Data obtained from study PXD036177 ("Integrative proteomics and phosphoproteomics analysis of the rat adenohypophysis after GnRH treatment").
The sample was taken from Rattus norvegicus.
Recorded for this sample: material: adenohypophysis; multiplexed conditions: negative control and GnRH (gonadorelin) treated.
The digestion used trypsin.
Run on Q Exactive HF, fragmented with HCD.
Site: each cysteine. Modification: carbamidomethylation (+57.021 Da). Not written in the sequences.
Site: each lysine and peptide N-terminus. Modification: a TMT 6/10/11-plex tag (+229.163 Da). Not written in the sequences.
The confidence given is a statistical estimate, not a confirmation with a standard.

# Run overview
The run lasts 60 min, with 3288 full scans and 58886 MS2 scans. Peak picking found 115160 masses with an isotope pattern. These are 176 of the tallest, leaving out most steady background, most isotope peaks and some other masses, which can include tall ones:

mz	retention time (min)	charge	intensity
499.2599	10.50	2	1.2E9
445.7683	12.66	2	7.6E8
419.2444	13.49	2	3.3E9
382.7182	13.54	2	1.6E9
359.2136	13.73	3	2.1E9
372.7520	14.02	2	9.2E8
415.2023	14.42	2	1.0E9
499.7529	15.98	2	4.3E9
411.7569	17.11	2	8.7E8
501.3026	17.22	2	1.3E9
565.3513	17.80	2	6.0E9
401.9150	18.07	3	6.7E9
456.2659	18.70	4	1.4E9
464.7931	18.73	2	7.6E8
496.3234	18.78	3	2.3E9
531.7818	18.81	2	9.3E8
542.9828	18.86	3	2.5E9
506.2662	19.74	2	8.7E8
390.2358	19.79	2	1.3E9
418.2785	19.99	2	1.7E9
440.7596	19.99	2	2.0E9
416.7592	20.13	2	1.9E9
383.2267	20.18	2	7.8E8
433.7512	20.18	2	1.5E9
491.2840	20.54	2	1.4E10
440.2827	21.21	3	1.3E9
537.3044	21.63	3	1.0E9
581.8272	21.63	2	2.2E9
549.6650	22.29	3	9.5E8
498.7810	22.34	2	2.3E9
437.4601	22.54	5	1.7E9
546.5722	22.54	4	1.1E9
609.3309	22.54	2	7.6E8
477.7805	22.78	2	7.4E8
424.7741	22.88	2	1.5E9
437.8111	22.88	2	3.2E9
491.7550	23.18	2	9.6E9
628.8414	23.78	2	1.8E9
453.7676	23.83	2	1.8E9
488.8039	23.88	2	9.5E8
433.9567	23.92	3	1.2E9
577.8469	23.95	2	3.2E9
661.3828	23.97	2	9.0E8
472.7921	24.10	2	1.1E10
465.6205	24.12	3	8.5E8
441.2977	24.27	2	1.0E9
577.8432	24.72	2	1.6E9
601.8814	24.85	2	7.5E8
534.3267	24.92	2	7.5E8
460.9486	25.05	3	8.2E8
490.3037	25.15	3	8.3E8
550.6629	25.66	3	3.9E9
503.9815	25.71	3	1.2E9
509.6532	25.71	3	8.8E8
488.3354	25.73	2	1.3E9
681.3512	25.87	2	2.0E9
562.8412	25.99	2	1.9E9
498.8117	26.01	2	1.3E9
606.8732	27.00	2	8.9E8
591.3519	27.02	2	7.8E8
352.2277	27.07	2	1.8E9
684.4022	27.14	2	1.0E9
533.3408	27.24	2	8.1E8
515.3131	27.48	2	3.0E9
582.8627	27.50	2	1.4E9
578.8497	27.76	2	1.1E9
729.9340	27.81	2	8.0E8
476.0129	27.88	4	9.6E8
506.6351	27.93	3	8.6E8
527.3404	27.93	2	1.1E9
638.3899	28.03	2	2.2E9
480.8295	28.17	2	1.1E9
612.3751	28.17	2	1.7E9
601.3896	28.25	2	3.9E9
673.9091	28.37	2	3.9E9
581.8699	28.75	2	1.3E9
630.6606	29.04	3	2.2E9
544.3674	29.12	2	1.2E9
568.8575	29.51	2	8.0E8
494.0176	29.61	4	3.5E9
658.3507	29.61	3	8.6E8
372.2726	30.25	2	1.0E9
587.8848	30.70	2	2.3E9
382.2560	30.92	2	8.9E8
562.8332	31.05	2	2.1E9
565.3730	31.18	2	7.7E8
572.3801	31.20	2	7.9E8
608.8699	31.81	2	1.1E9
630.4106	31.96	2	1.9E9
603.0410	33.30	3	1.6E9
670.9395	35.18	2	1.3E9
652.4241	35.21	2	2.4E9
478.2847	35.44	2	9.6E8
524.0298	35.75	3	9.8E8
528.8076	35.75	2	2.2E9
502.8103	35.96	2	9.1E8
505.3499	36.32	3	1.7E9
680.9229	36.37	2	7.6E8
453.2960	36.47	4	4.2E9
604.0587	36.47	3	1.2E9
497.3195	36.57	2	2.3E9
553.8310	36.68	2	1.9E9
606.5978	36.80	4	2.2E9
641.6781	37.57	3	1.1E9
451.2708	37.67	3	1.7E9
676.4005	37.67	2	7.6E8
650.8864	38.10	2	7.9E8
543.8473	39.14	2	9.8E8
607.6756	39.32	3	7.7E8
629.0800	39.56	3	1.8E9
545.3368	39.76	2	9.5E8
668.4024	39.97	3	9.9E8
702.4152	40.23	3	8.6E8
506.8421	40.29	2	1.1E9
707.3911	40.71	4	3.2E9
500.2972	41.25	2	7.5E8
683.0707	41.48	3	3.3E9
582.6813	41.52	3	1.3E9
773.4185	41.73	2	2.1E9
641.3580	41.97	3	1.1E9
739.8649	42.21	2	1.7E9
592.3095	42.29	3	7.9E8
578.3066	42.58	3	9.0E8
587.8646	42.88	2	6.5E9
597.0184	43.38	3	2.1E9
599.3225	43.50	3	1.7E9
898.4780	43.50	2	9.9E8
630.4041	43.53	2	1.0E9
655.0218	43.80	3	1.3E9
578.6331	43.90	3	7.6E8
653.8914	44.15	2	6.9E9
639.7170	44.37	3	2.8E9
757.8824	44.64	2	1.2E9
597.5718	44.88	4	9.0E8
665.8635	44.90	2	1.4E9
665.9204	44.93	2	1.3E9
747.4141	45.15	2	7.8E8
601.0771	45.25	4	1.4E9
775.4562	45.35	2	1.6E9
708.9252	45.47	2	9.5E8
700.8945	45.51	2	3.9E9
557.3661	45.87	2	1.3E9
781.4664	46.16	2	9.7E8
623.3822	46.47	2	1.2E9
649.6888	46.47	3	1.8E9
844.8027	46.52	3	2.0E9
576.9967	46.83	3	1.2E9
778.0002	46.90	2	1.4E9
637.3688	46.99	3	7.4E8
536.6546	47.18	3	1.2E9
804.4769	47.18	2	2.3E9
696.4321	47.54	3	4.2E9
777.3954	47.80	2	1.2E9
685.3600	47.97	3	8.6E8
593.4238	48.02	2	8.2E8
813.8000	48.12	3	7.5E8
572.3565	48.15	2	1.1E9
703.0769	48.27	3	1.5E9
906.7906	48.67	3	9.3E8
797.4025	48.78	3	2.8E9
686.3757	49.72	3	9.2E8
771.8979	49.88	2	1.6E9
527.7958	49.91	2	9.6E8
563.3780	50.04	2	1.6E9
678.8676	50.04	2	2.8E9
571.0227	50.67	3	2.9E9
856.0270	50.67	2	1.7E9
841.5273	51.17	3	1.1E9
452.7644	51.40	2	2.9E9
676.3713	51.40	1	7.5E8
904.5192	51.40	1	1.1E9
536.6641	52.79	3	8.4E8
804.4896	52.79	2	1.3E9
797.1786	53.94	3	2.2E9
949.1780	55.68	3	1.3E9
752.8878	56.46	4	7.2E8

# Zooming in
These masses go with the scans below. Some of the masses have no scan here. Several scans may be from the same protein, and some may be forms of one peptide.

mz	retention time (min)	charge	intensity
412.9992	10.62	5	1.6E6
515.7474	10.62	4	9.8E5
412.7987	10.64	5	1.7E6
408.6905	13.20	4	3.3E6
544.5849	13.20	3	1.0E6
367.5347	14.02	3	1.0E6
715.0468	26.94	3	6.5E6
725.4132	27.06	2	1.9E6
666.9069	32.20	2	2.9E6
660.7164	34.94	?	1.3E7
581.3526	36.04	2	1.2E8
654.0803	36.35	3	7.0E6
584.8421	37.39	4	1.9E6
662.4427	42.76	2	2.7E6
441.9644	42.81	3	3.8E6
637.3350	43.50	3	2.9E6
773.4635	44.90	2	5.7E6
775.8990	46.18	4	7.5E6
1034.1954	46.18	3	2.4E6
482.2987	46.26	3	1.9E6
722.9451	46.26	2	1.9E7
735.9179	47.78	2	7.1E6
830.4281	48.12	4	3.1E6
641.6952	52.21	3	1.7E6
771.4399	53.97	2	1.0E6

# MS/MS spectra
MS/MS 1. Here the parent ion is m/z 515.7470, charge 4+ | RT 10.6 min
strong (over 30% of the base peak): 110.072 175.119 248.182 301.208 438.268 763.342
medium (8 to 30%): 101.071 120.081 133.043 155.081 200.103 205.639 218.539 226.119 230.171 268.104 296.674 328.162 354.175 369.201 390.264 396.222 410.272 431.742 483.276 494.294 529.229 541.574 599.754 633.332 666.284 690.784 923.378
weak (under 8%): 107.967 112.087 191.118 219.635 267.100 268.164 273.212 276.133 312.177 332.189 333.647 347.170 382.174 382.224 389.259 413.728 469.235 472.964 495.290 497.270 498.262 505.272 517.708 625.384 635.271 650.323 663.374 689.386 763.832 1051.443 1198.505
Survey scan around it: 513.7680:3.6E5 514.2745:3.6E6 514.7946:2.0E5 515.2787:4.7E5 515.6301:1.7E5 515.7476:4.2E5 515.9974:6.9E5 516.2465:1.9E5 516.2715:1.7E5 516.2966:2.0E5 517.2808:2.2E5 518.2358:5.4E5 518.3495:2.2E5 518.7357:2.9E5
Identified fragments: 175.119 -> y1 +R; 312.177 -> y2 +H; 369.201 -> y3 +G; 529.229 -> y4 +C; 666.284 -> y5 +H; 333.647 -> y5++; 763.342 -> y6 +P; 382.174 -> y6++; 923.378 -> y7 +C; 1051.443 -> y8 +Q; 1198.505 -> y9 +F; 599.754 -> y9++; 635.271 -> y10++ +A; 541.574 -> y14+++; 301.208 -> b1 +A; 438.268 -> b2 +H; 219.635 -> b2++; 268.164 -> b3++ +P; 296.674 -> b4++ +G; 663.374 -> b5 +A; 332.189 -> b5++; 396.222 -> b6++ +Q; 431.742 -> b7++ +A; 505.272 -> b8++ +F; 517.708 -> y8-NH3++; 690.784 -> y11-NH3++; 273.212 -> a1; 410.272 -> a2; 155.081 -> int. PG; 200.103 -> int. AQ; 226.119 -> int. PGA; 276.133 -> int. FQ; 328.162 -> int. GAQA; 347.170 -> int. QAF; 354.175 -> int. PGAQ; 101.071 -> Q immonium; 110.072 -> H immonium; 112.087 -> R-NH3 immonium; 120.081 -> F immonium; 133.043 -> C(cam) immonium; 230.171 -> cleaved tag
Assignment: AHPGAQAFQCPHCGHR, almost certain
Protein: Zinc finger protein 219 (Zfp219, A6KEF7)

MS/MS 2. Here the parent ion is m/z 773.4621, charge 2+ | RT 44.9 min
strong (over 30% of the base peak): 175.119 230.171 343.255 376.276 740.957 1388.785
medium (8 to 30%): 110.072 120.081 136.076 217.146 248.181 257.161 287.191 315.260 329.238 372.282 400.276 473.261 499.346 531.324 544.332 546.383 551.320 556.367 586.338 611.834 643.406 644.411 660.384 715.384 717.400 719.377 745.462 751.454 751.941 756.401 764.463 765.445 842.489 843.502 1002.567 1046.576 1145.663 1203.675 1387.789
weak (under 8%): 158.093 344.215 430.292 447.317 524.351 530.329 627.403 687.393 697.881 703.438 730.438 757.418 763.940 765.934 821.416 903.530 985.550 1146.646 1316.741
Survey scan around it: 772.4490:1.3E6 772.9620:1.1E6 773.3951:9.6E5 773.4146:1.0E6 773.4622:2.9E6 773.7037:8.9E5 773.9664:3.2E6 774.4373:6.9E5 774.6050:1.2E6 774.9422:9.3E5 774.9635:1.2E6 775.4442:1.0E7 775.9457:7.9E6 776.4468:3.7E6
Identified fragments: 175.119 -> y1 +R; 903.530 -> y9; 1203.675 -> y12 +SNV; 343.255 -> b1 +L; 430.292 -> b2 +S; 544.332 -> b3 +N; 643.406 -> b4 +V; 730.438 -> b5 +S; 843.502 -> b6 +L; 158.093 -> y1-NH3; 257.161 -> y2-NH3; 315.260 -> a1; 764.463 -> precursor-H2O++; 230.171 -> cleaved tag
Assignment: LSNVSLTGLGTVR, highly likely
Protein: Serine/threonine-protein kinase D1 (Prkd1, Q9WTQ1)
Probable second peptide in the scan: GLVGFGAGNVAVVR/2 at m/z 772.96, with 400.276 -> b2; 499.346 -> b3; 556.367 -> b4; 703.438 -> b5; 842.489 -> y9; 1002.567 -> b9; 1046.576 -> y11

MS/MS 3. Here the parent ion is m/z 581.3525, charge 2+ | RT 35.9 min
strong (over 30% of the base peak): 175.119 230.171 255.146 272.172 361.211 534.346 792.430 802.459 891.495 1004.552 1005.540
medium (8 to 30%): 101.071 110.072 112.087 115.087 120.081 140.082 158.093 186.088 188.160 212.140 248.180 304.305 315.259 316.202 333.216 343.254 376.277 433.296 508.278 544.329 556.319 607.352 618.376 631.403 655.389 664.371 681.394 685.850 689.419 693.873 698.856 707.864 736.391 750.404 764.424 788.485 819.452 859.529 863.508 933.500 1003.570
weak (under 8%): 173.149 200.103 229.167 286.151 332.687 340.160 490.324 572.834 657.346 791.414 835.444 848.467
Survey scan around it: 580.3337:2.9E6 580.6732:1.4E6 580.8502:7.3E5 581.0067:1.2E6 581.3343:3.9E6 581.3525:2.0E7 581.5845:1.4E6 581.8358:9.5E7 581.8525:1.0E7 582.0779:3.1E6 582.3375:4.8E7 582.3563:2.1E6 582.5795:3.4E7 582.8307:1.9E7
Identified fragments: 175.119 -> y1 +R; 544.329 -> y5; 819.452 -> y7 +FQ; 343.254 -> b1 +I; 490.324 -> b2 +F; 618.376 -> b3 +Q; 689.419 -> b4 +A; 788.485 -> b5 +V; 859.529 -> b6 +A; 158.093 -> y1-NH3; 286.151 -> y2-NH3; 315.259 -> a1; 572.834 -> precursor-NH3++; 101.071 -> Q immonium; 112.087 -> R-NH3 immonium; 120.081 -> F immonium; 230.171 -> cleaved tag
Assignment: IFQAVAQR, almost certain
Protein: long-chain-fatty-acid--CoA ligase (Slc27a1, Q6GMM8)
Probable second peptide in the scan: MFVGQVPR/2 at m/z 581.84, with 272.172 -> y2; 508.278 -> b2; 556.319 -> y5; 607.352 -> b3; 655.389 -> y6; 664.371 -> b4; 792.430 -> b5; 802.459 -> y7; 891.495 -> b6

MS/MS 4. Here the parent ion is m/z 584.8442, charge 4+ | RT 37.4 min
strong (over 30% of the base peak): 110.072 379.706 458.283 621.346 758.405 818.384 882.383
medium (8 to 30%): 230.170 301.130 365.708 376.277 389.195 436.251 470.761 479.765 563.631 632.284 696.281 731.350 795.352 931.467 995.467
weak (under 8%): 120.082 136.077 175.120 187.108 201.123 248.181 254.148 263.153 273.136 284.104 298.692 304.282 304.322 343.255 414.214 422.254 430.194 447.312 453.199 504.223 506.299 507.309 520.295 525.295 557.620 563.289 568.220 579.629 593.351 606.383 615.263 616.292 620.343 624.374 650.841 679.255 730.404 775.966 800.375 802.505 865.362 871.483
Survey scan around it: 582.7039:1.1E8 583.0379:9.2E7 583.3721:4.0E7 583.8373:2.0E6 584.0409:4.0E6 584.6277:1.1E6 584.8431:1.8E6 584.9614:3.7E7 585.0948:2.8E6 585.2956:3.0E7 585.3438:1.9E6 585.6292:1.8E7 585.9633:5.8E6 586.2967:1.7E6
Identified fragments: 376.277 -> y1 +K; 507.309 -> y2 +M; 606.383 -> y3 +V; 802.505 -> y5 +PV; 525.295 -> b3 +AHS; 263.153 -> b3++; 624.374 -> b4 +V; 254.148 -> b3-H2O++; 110.072 -> H immonium; 120.082 -> F immonium; 136.077 -> Y immonium; 230.170 -> cleaved tag
Assignment: AHSVYNFEKPVVMK, highly likely
Protein: Origin recognition complex subunit 4 (Orc4, Q6P9Z8)
Probable second peptide in the scan: LDYHISVQDM[Oxidation]MR/3 at m/z 584.96, with 175.120 -> y1; 458.283 -> b2; 568.220 -> y4; 621.346 -> b3; 696.281 -> y5; 758.405 -> b4; 795.352 -> y6; 871.483 -> b5; 882.383 -> y7; 995.467 -> y8

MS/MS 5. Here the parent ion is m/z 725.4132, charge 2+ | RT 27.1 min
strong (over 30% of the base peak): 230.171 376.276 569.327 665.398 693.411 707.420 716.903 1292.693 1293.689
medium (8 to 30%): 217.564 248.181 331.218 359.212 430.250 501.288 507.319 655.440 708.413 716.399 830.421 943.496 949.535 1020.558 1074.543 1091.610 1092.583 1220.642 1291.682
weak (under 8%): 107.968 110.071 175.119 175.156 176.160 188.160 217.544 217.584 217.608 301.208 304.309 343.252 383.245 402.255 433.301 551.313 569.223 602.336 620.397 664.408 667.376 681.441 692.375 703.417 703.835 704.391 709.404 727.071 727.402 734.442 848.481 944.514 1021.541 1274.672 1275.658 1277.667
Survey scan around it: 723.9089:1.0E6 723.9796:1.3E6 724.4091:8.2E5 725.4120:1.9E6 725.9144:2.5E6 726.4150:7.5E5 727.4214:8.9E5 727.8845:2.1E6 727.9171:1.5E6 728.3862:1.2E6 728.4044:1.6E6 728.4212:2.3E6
Identified fragments: 376.276 -> y1 +K; 507.319 -> y2 +M; 620.397 -> y3 +L; 734.442 -> y4 +N; 848.481 -> y5 +N; 949.535 -> y6 +T; 1020.558 -> y7 +A; 1091.610 -> y8 +A; 359.212 -> b1 +E; 430.250 -> b2 +A; 501.288 -> b3 +A; 602.336 -> b4 +T; 830.421 -> b6 +NN; 943.496 -> b7 +L; 1074.543 -> b8 +M; 331.218 -> a1; 402.255 -> a2; 716.399 -> precursor-H2O++; 716.903 -> precursor-NH3++; 230.171 -> cleaved tag
Assignment: EAATNNLMK, almost certain
Protein: Serine/threonine-protein phosphatase 2A 65 kDa regulatory subunit A beta isoform (Ppp2r1b, Q4QQT4)

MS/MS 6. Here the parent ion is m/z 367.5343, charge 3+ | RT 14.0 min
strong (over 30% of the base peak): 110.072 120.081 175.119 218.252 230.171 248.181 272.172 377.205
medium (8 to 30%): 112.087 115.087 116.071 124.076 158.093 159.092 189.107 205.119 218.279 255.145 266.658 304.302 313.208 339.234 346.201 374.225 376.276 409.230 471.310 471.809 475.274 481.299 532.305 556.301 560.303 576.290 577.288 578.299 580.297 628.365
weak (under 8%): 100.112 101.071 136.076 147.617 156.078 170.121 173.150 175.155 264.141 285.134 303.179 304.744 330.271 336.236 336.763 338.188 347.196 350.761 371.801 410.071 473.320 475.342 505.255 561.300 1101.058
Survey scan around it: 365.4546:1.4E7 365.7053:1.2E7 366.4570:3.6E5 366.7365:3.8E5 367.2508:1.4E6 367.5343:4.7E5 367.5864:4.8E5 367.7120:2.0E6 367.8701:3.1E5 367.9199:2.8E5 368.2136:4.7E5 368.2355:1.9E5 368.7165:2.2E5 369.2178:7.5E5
Identified fragments: 175.119 -> y1 +R; 272.172 -> y2 +P; 409.230 -> y3 +H; 205.119 -> y3++; 556.301 -> y4 +F; 377.205 -> b1 +M[Oxidation]; 158.093 -> y1-NH3; 255.145 -> y2-NH3; 481.299 -> b3-CH4SO; 628.365 -> b4-CH4SO; 346.201 -> precursor-CH4SO+++; 110.072 -> H immonium; 112.087 -> R-NH3 immonium; 120.081 -> F immonium; 230.171 -> cleaved tag
Assignment: M[Oxidation]PAFHPR, almost certain
Protein: Zinc finger protein 516 (Zfp516, A0ABK0LHI7)

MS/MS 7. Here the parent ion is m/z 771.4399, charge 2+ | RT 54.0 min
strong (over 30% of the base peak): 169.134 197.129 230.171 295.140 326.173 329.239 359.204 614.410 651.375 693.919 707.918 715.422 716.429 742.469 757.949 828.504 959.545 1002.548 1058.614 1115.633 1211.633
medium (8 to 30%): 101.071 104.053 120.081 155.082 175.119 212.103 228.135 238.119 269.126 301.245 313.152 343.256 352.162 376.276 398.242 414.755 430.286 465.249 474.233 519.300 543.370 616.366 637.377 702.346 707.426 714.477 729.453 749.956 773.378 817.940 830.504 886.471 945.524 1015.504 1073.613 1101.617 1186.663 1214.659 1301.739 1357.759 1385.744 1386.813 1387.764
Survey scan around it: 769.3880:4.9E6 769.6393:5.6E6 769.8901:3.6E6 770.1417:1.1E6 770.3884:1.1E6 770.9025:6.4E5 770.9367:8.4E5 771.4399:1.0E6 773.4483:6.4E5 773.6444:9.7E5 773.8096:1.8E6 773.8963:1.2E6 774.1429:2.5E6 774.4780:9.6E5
Identified fragments: nothing assigned
Assignment: unassigned

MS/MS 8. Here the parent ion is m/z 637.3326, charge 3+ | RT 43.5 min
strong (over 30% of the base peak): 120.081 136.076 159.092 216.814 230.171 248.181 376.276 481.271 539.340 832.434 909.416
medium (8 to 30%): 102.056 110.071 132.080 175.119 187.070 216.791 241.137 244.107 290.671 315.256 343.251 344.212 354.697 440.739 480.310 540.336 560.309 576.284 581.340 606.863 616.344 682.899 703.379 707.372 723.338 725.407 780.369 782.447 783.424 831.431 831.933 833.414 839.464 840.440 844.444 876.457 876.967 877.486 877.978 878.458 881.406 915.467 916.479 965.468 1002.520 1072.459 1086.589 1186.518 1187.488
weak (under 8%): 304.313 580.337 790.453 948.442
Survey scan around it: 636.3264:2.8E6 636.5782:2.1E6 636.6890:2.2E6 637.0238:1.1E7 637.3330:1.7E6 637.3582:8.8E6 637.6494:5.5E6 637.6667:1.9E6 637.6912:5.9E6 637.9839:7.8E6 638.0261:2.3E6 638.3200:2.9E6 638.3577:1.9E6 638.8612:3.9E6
Identified fragments: 175.119 -> y1 +R; 560.309 -> y5; 707.372 -> y6 +F; 965.468 -> y9 +GNS; 616.344 -> b4; 703.379 -> b5 +S; 832.434 -> b6 +E; 1002.520 -> b8 +LG; 948.442 -> y9-NH3; 120.081 -> F immonium
Assignment: ESIGSELGNSFASNIR, highly likely
Protein: Zinc finger MYM-type containing 4 (Zmym4, A0A8I5YBQ0)

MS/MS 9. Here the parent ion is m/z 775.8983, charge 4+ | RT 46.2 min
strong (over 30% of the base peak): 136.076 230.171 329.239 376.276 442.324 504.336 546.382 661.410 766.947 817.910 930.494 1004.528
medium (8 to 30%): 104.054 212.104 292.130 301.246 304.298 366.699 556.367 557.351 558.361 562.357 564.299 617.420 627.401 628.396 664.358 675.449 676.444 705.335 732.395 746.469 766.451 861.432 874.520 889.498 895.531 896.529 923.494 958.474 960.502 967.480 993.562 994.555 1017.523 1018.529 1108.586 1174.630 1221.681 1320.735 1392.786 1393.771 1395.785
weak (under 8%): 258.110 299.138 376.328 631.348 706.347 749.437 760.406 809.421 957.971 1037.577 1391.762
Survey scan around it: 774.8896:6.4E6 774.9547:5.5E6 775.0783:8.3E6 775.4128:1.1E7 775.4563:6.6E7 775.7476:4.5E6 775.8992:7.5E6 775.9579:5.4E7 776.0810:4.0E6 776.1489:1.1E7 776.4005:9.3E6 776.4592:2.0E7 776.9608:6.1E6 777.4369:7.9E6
Identified fragments: 376.276 -> y1 +K; 504.336 -> y2 +Q; 617.420 -> y3 +L; 746.469 -> y4 +E; 874.520 -> y5 +Q; 1037.577 -> y6 +Y; 631.348 -> b5; 930.494 -> b8 +IAD; 760.406 -> b13++; 817.910 -> b14++ +D; 957.971 -> b17-H2O++; 958.474 -> b17-NH3++; 299.138 -> int. PNS; 705.335 -> int. PHNQLD; 104.054 -> M immonium; 136.076 -> Y immonium; 230.171 -> cleaved tag
Assignment: AGMAAIADPHNQLDPNSMYQELQK, highly likely
Protein: long-chain-fatty-acid--CoA ligase (Slc27a1, Q6GMM8)
Probable second peptide in the scan: VINAFDDGLK/2 at m/z 775.46, with 442.324 -> b2; 546.382 -> y3; 556.367 -> b3; 627.401 -> b4; 661.410 -> y4; 889.498 -> b6; 1004.528 -> b7; 1108.586 -> y8; 1174.630 -> b9

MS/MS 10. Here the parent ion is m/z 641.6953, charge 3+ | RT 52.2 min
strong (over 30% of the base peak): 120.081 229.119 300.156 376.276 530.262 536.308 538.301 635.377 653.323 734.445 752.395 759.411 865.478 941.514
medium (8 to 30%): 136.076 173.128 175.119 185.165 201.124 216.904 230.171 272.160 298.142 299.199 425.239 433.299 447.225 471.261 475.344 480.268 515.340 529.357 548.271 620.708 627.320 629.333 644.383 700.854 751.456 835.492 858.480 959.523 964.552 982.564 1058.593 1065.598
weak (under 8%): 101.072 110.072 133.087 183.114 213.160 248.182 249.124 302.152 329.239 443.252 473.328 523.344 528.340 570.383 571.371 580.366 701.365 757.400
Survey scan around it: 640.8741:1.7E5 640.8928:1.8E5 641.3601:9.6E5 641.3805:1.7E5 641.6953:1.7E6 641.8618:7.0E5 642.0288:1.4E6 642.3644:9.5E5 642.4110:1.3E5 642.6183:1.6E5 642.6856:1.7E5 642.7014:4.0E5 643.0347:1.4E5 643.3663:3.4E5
Identified fragments: 175.119 -> y1 +R; 538.301 -> y4 +YTV; 653.323 -> y5 +D; 752.395 -> y6 +V; 865.478 -> y7 +L; 964.552 -> y8 +V; 1065.598 -> y9 +T; 329.239 -> b1 +V; 515.340 -> b3 +SV; 644.383 -> b4 +E; 759.411 -> b5 +D; 858.480 -> b6 +V; 959.523 -> b7 +T; 1058.593 -> b8 +V; 941.514 -> b7-H2O; 136.076 -> Y immonium; 230.171 -> cleaved tag
Assignment: VSVEDVTVLVDYTVR, almost certain
Protein: Receptor-type tyrosine-protein phosphatase alpha (Ptpra, Q03348)

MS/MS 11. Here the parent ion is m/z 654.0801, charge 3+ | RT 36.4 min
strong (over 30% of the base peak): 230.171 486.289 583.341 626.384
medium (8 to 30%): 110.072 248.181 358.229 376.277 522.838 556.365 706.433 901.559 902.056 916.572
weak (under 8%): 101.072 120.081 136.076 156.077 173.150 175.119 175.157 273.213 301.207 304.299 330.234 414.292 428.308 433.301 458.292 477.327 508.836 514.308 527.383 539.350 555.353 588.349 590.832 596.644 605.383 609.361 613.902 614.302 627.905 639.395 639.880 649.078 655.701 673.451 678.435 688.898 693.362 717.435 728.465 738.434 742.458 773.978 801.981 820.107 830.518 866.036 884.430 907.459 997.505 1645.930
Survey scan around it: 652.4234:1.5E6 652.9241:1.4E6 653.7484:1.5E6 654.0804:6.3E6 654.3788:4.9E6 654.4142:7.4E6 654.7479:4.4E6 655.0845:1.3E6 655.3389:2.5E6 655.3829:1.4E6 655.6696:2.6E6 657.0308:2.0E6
Identified fragments: 376.277 -> y1 +K; 477.327 -> y2 +T; 605.383 -> y3 +Q; 706.433 -> y4 +T; 916.572 -> y6 +PI; 717.435 -> y8++ +CK; 773.978 -> y9++ +L; 830.518 -> y10++ +L; 301.207 -> b1 +A; 414.292 -> b2 +L; 527.383 -> b3 +L; 522.838 -> b5++ +CK; 627.905 -> b7++ +PI; 678.435 -> b8++ +T; 742.458 -> b9++ +Q; 588.349 -> y3-NH3; 273.213 -> a1; 101.072 -> Q immonium; 230.171 -> cleaved tag
Assignment: ALLCKPITQTK, almost certain
Protein: Zinc finger MYM-type containing 4 (Zmym4, A0A8I5YBQ0)

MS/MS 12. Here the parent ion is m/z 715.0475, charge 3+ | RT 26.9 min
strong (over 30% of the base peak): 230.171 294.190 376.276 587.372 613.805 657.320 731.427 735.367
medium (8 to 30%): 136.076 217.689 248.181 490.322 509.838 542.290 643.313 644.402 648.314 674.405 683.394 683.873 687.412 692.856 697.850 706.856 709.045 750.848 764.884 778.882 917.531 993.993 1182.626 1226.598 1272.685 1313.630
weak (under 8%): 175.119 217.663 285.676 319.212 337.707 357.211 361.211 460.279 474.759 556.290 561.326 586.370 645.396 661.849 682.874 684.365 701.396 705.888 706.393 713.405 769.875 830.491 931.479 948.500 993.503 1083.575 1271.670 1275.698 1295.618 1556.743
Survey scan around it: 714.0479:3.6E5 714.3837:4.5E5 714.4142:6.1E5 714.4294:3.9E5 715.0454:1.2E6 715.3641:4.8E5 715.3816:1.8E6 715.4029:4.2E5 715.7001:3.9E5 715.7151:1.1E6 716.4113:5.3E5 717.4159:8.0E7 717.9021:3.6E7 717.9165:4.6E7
Identified fragments: 376.276 -> y1 +K; 490.322 -> y2 +N; 587.372 -> y3 +P; 294.190 -> y3++; 674.405 -> y4 +S; 337.707 -> y4++; 731.427 -> y5 +G; 830.491 -> y6 +V; 917.531 -> y7 +S; 948.500 -> b7; 474.759 -> b7++; 556.290 -> b8++ +Y; 1226.598 -> b9 +D; 613.805 -> b9++; 1313.630 -> b10 +S; 657.320 -> b10++; 706.856 -> b11++ +V; 735.367 -> b12++ +G; 1556.743 -> b13 +S; 778.882 -> b13++; 285.676 -> y3-NH3++; 357.211 -> y5-H2O++; 931.479 -> b7-NH3; 1295.618 -> b10-H2O; 648.314 -> b10-H2O++; 697.850 -> b11-H2O++; 769.875 -> b13-H2O++; 709.045 -> precursor-H2O+++; 136.076 -> Y immonium; 230.171 -> cleaved tag
Assignment: RAETFGGYDSVGSPNK, almost certain
Protein: Rho/Rac guanine nucleotide exchange factor 18 (Arhgef18, A0A8I5ZLL3)

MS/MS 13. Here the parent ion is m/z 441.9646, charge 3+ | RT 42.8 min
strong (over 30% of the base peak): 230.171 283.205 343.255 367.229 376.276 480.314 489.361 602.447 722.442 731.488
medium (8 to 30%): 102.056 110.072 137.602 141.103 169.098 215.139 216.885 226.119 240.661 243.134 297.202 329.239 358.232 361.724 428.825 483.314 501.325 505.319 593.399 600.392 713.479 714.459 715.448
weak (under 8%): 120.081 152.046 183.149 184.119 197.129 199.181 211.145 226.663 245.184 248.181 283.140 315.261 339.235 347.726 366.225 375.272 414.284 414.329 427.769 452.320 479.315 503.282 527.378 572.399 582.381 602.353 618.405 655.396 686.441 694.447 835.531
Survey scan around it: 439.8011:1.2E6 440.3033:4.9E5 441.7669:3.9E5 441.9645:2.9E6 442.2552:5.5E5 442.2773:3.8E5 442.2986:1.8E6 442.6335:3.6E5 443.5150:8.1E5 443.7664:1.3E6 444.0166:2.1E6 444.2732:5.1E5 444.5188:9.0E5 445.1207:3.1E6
Identified fragments: 376.276 -> y1 +K; 489.361 -> y2 +L; 245.184 -> y2++; 602.447 -> y3 +L; 731.488 -> y4 +E; 367.229 -> b1 +H; 184.119 -> b1++; 480.314 -> b2 +L; 240.661 -> b2++; 593.399 -> b3 +I; 297.202 -> b3++; 722.442 -> b4 +E; 361.724 -> b4++; 835.531 -> b5 +L; 713.479 -> y4-H2O; 714.459 -> y4-NH3; 339.235 -> a1; 452.320 -> a2; 694.447 -> a4; 215.139 -> int. IE-CO; 243.134 -> int. IE; 102.056 -> E immonium; 110.072 -> H immonium; 230.171 -> cleaved tag
Assignment: HLIELLK, almost certain
Protein: Origin recognition complex subunit 4 (Orc4, Q6P9Z8) (or a close relative)

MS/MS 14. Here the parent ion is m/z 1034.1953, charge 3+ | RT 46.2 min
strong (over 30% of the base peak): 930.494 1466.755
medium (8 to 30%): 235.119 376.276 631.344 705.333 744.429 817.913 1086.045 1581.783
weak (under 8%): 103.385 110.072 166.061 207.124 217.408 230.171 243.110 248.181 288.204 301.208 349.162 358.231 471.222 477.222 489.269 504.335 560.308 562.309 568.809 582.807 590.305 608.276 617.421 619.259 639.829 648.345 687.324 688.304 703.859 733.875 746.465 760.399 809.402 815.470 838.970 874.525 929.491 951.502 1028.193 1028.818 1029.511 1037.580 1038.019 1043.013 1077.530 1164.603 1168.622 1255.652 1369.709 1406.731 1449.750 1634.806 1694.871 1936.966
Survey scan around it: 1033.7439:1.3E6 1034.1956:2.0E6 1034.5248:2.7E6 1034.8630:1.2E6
Same neutral mass as scan 9, at another charge and at about the same time. Shared peaks include that scan's b13++, b14++, y1, y2, y3, y4, y5 and y6.
Identified fragments: 376.276 -> y1 +K; 504.335 -> y2 +Q; 617.421 -> y3 +L; 746.465 -> y4 +E; 874.525 -> y5 +Q; 1037.580 -> y6 +Y; 1168.622 -> y7 +M; 1255.652 -> y8 +S; 1369.709 -> y9 +N; 1466.755 -> y10 +P; 733.875 -> y10++; 1581.783 -> y11 +D; 1694.871 -> y12 +L; 1936.966 -> y14 +NQ; 1086.045 -> y16++ +PH; 301.208 -> b1 +A; 358.231 -> b2 +G; 489.269 -> b3 +M; 560.308 -> b4 +A; 631.344 -> b5 +A; 744.429 -> b6 +I; 815.470 -> b7 +A; 930.494 -> b8 +D; 1164.603 -> b10 +PH; 582.807 -> b10++; 639.829 -> b11++ +N; 703.859 -> b12++ +Q; 760.399 -> b13++ +L; 1634.806 -> b14 +D; 817.913 -> b14++; 1449.750 -> y10-NH3; 1077.530 -> y16-NH3++; 809.402 -> b14-NH3++; 1028.193 -> precursor-H2O+++; 207.124 -> int. PH-CO; 235.119 -> int. PH; 243.110 -> int. NQ; 349.162 -> int. PHN; 471.222 -> int. NQLD; 477.222 -> int. PHNQ; 590.305 -> int. PHNQL; 705.333 -> int. PHNQLD; 110.072 -> H immonium; 230.171 -> cleaved tag
Assignment: AGMAAIADPHNQLDPNSMYQELQK, almost certain
Protein: long-chain-fatty-acid--CoA ligase (Slc27a1, Q6GMM8)

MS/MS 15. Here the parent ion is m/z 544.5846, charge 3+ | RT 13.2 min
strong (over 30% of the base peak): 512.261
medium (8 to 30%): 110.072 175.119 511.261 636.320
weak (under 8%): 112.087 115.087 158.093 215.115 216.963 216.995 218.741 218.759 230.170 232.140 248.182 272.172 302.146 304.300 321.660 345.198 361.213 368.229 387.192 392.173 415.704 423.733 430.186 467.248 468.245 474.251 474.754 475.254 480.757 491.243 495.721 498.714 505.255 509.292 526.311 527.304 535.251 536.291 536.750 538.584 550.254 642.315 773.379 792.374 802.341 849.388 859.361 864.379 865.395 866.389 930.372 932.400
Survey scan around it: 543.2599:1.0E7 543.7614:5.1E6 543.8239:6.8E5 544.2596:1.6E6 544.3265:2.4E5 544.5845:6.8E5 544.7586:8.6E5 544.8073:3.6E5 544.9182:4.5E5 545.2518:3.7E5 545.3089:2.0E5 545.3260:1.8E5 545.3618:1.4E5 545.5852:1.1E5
Identified fragments: 175.119 -> y1 +R; 232.140 -> y2 +G; 392.173 -> y3 +C; 505.255 -> y4 +I; 642.315 -> y5 +H; 321.660 -> y5++; 802.341 -> y6 +C; 859.361 -> y7 +G; 430.186 -> y7++; 498.714 -> y8++ +H; 636.320 -> b4; 773.379 -> b5 +H; 387.192 -> b5++; 415.704 -> b6++ +G; 495.721 -> b7++ +C; 158.093 -> y1-NH3; 215.115 -> y2-NH3; 538.584 -> precursor-H2O+++; 110.072 -> H immonium; 112.087 -> R-NH3 immonium; 230.170 -> cleaved tag
Assignment: GSFDHGCHICGR, almost certain
Protein: Zinc finger protein 516 (Zfp516, A0ABK0LHI7)

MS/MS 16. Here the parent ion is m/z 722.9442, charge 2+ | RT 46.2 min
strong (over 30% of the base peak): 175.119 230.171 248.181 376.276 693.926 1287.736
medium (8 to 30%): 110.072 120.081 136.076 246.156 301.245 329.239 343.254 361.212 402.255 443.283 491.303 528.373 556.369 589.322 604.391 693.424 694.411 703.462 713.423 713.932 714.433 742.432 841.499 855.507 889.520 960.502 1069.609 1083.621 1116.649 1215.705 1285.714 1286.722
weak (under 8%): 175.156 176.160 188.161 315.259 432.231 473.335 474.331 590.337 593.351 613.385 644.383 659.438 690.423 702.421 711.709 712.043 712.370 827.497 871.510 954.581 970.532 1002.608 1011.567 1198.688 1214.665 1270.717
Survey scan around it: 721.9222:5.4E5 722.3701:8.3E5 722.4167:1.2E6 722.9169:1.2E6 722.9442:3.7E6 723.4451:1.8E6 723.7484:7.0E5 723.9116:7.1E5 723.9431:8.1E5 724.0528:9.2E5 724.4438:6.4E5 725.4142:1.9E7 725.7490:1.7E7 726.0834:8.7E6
Identified fragments: 376.276 -> y1 +K; 491.303 -> y2 +D; 604.391 -> y3 +L; 703.462 -> y4 +V; 889.520 -> y6 +GE; 1002.608 -> y7 +I; 1116.649 -> y8 +N; 329.239 -> b1 +V; 443.283 -> b2 +N; 556.369 -> b3 +I; 613.385 -> b4 +G; 742.432 -> b5 +E; 841.499 -> b6 +V; 954.581 -> b7 +L; 1069.609 -> b8 +D; 871.510 -> y6-H2O; 301.245 -> a1; 528.373 -> a3; 713.932 -> precursor-H2O++; 714.433 -> precursor-NH3++; 230.171 -> cleaved tag
Assignment: VNIGEVLDK, almost certain
Protein: Serine/threonine-protein kinase PRP4 homolog (Prp4k, Q5RKH1)

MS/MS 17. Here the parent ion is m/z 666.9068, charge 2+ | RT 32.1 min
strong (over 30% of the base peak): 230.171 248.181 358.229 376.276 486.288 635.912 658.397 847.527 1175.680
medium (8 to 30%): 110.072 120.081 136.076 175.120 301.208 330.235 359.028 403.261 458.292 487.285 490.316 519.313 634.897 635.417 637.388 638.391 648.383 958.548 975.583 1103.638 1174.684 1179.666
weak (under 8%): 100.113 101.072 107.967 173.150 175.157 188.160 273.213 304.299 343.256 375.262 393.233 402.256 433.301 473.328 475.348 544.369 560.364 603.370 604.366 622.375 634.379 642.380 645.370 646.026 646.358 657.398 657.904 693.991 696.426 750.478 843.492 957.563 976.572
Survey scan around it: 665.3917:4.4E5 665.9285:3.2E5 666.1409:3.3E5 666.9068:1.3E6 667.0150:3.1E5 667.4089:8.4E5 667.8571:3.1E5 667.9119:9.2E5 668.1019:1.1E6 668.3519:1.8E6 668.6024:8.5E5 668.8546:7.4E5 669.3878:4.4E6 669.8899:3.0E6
Identified fragments: 376.276 -> y1 +K; 490.316 -> y2 +N; 637.388 -> y3 +F; 750.478 -> y4 +L; 847.527 -> y5 +P; 975.583 -> y6 +Q; 358.229 -> b1 +Q; 486.288 -> b2 +Q; 696.426 -> b4 +PL; 843.492 -> b5 +F; 958.548 -> y6-NH3; 330.235 -> a1; 458.292 -> a2; 657.904 -> precursor-H2O++; 658.397 -> precursor-NH3++; 101.072 -> Q immonium; 120.081 -> F immonium; 230.171 -> cleaved tag
Assignment: QQPLFNK, almost certain
Protein: Rho/Rac guanine nucleotide exchange factor 18 (Arhgef18, A0A8I5ZLL3)

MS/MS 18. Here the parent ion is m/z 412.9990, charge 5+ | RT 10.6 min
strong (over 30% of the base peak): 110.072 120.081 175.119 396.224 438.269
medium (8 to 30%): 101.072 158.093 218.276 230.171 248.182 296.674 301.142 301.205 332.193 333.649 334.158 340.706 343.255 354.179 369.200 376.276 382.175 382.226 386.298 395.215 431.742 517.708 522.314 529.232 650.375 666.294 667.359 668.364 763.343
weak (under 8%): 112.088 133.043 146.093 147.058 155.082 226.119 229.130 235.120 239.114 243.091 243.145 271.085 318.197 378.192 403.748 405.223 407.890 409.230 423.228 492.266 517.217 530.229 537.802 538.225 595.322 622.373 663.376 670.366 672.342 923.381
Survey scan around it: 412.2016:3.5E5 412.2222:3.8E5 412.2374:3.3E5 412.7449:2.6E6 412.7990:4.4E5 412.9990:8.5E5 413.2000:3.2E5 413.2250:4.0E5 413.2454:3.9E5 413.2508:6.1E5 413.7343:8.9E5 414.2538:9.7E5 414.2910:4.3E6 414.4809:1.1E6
Identified fragments: 175.119 -> y1 +R; 369.200 -> y3 +GH; 529.232 -> y4 +C; 666.294 -> y5 +H; 333.649 -> y5++; 763.343 -> y6 +P; 382.175 -> y6++; 923.381 -> y7 +C; 301.205 -> b1 +A; 438.269 -> b2 +H; 296.674 -> b4++ +PG; 663.376 -> b5 +A; 332.193 -> b5++; 396.224 -> b6++ +Q; 431.742 -> b7++ +A; 158.093 -> y1-NH3; 517.708 -> y8-NH3++; 423.228 -> b7-NH3++; 155.082 -> int. PG; 226.119 -> int. PGA; 235.120 -> int. HP; 354.179 -> int. PGAQ; 101.072 -> Q immonium; 110.072 -> H immonium; 112.088 -> R-NH3 immonium; 120.081 -> F immonium; 133.043 -> C(cam) immonium; 230.171 -> cleaved tag
Assignment: AHPGAQAFQCPHCGHR as its M+1 isotope, highly likely
Protein: Zinc finger protein 219 (Zfp219, A6KEF7)

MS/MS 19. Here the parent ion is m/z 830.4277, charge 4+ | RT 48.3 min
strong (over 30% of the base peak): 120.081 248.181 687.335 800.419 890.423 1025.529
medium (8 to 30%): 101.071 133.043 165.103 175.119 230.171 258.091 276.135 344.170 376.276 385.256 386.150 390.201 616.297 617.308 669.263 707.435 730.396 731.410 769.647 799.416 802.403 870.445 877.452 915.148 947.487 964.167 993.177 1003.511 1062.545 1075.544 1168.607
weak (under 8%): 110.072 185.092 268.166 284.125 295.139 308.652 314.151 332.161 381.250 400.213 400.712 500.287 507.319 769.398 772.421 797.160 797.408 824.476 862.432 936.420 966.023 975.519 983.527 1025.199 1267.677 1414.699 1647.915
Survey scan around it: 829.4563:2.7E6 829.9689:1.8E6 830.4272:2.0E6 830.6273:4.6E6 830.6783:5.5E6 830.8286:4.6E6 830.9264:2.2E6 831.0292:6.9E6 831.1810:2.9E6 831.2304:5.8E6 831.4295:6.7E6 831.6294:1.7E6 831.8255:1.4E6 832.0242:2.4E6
Identified fragments: 175.119 -> y1 +R; 385.256 -> y3 +PL; 500.287 -> y4 +D; 870.445 -> y7 +NQQ; 983.527 -> y8 +I; 1168.607 -> y10 +GQ; 1267.677 -> y11 +V; 1647.915 -> y15; 966.023 -> y18++ +PGE; 617.308 -> b4; 730.396 -> b5 +L; 890.423 -> b6 +C; 1003.511 -> b7 +I; 862.432 -> a6; 975.519 -> a7; 101.071 -> Q immonium; 133.043 -> C(cam) immonium; 230.171 -> cleaved tag
Assignment: DSQGLCIPCQPGEPGLLVGQINQQDPLR, highly likely
Protein: long-chain-fatty-acid--CoA ligase (Slc27a1, Q6GMM8)

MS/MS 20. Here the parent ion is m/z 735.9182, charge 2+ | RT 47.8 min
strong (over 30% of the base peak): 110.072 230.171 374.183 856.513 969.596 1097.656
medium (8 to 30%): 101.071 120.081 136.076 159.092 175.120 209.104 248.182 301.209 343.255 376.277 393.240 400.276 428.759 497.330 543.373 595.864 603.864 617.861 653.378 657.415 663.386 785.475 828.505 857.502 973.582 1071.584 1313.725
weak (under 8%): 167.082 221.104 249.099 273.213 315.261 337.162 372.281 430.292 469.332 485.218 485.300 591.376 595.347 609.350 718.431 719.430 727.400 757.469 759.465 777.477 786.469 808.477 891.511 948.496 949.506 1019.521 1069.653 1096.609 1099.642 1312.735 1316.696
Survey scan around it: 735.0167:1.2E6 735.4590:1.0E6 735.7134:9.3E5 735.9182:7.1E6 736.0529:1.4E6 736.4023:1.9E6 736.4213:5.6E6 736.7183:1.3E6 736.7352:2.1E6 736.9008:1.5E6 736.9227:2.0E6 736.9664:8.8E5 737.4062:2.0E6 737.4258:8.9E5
Identified fragments: 374.183 -> y3 +HAF; 343.255 -> b1 +I; 430.292 -> b2 +S; 543.373 -> b3 +I; 657.415 -> b4 +N; 785.475 -> b5 +Q; 856.513 -> b6 +A; 969.596 -> b7 +L; 1097.656 -> b8 +Q; 617.861 -> b9++ +H; 653.378 -> b10++ +A; 485.218 -> y4-NH3; 609.350 -> b9-NH3++; 315.261 -> a1; 1069.653 -> a8; 727.400 -> precursor-NH3++; 209.104 -> int. HA; 337.162 -> int. QHA; 101.071 -> Q immonium; 110.072 -> H immonium; 120.081 -> F immonium; 230.171 -> cleaved tag
Assignment: ISINQALQHAF, almost certain
Protein: Serine/threonine-protein kinase PRP4 homolog (Prp4k, Q5RKH1)

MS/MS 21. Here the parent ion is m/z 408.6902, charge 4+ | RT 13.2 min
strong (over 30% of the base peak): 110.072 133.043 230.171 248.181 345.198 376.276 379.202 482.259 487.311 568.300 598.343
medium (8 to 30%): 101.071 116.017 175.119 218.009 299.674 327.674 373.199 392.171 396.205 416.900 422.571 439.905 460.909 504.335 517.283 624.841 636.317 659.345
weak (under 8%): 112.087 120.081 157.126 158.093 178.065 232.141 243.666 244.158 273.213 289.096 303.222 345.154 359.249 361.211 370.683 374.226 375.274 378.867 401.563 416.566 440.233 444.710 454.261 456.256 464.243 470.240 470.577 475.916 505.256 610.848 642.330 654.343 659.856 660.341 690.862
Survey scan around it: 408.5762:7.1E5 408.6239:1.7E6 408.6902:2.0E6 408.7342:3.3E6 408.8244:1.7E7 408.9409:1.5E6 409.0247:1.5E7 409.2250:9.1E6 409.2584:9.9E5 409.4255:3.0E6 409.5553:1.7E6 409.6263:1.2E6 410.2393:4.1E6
The same neutral mass as scan 15, at another charge and at about the same time. Shared peaks include that scan's b4, y1, y2, y3 and y4.
Identified fragments: 175.119 -> y1 +R; 232.141 -> y2 +G; 392.171 -> y3 +C; 505.256 -> y4 +I; 374.226 -> b2 +GS; 636.317 -> b4 +FD; 158.093 -> y1-NH3; 110.072 -> H immonium; 112.087 -> R-NH3 immonium; 120.081 -> F immonium; 133.043 -> C(cam) immonium; 230.171 -> cleaved tag
Assignment: GSFDHGCHICGR, highly likely
Protein: Zinc finger protein 516 (Zfp516, A0ABK0LHI7)

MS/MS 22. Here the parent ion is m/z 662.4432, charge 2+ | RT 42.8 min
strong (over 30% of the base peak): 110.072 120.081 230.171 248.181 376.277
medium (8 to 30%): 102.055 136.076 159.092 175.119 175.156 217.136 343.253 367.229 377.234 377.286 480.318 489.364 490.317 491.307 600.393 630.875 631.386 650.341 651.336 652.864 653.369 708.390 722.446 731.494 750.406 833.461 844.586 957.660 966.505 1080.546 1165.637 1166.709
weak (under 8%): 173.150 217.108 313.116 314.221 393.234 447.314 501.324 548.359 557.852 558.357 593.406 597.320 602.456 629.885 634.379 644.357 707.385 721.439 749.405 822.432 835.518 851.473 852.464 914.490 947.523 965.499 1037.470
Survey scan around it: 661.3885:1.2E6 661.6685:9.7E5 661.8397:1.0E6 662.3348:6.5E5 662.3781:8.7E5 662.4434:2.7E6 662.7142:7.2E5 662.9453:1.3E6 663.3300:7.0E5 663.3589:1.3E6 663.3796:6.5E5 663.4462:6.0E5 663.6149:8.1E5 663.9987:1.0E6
The same neutral mass as scan 13, in a different charge state and at about the same time. Shared peaks include scan 13's b2, b3, b4, b5, y1, y2, y3 and y4.
Identified fragments: 376.277 -> y1 +K; 489.364 -> y2 +L; 602.456 -> y3 +L; 731.494 -> y4 +E; 844.586 -> y5 +I; 957.660 -> y6 +L; 367.229 -> b1 +H; 480.318 -> b2 +L; 593.406 -> b3 +I; 722.446 -> b4 +E; 835.518 -> b5 +L; 102.055 -> E immonium; 110.072 -> H immonium; 230.171 -> cleaved tag
Assignment: HLIELLK, almost certain
Protein: Origin recognition complex subunit 4 (Orc4, Q6P9Z8) (or a close relative)

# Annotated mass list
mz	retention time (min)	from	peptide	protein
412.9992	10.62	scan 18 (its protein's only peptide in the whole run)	AHPGAQAFQCPHCGHR as its M+1 isotope	Zfp219 (rests on one peptide)
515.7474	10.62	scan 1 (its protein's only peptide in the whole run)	AHPGAQAFQCPHCGHR	Zfp219 (rests on one peptide)
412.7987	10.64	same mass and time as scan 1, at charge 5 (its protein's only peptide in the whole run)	AHPGAQAFQCPHCGHR	Zfp219 (rests on one peptide)
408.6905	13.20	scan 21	GSFDHGCHICGR	Zfp516
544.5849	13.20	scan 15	GSFDHGCHICGR	Zfp516
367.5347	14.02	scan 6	M[Oxidation]PAFHPR	Zfp516
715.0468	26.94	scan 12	RAETFGGYDSVGSPNK	Arhgef18
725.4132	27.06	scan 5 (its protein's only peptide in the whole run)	EAATNNLMK	Ppp2r1b (rests on one peptide)
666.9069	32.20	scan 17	QQPLFNK	Arhgef18
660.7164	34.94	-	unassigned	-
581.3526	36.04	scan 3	IFQAVAQR	Slc27a1
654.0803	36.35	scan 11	ALLCKPITQTK	Zmym4
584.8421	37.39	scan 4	AHSVYNFEKPVVMK	Orc4
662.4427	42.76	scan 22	HLIELLK	Orc4 (or a close relative)
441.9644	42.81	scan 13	HLIELLK	Orc4 (or a close relative)
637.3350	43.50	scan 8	ESIGSELGNSFASNIR	Zmym4
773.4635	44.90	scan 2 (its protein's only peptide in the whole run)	LSNVSLTGLGTVR	Prkd1 (rests on one peptide)
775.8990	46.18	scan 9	AGMAAIADPHNQLDPNSMYQELQK	Slc27a1
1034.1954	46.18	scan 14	AGMAAIADPHNQLDPNSMYQELQK	Slc27a1
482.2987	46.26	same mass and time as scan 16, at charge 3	VNIGEVLDK	Prp4k
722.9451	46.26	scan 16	VNIGEVLDK	Prp4k
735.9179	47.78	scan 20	ISINQALQHAF	Prp4k
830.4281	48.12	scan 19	DSQGLCIPCQPGEPGLLVGQINQQDPLR	Slc27a1
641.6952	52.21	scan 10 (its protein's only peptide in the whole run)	VSVEDVTVLVDYTVR	Ptpra (rests on one peptide)
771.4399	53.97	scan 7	unassigned	-

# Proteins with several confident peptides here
- Scans 3, 9, 14 and 19: 3 peptides of long-chain-fatty-acid--CoA ligase (Slc27a1, Q6GMM8). These scans cover residues 92-99, 445-472 and 562-585 of its 657 residues.
- Scans 4, 13 and 22: 2 peptides of Origin recognition complex subunit 4 (Orc4, Q6P9Z8). These scans cover residues 44-50 and 359-372 of its 434 residues. 1 of the peptides could also come from a close relative.
- Scans 6, 15 and 21: 2 peptides of Zinc finger protein 516 (Zfp516, A0ABK0LHI7). These scans cover residues 260-271 and 663-669 of its 1213 residues.
- Scans 8 and 11: 2 peptides of Zinc finger MYM-type containing 4 (Zmym4, A0A8I5YBQ0). These scans cover residues 238-253 and 951-961 of its 1556 residues.
- Scans 12 and 17: 2 peptides of Rho/Rac guanine nucleotide exchange factor 18 (Arhgef18, A0A8I5ZLL3). These scans cover residues 944-959 and 1313-1319 of its 1402 residues.
- Scans 16 and 20: 2 peptides of Serine/threonine-protein kinase PRP4 homolog (Prp4k, Q5RKH1). These scans cover residues 677-685 and 992-1002 of its 1007 residues.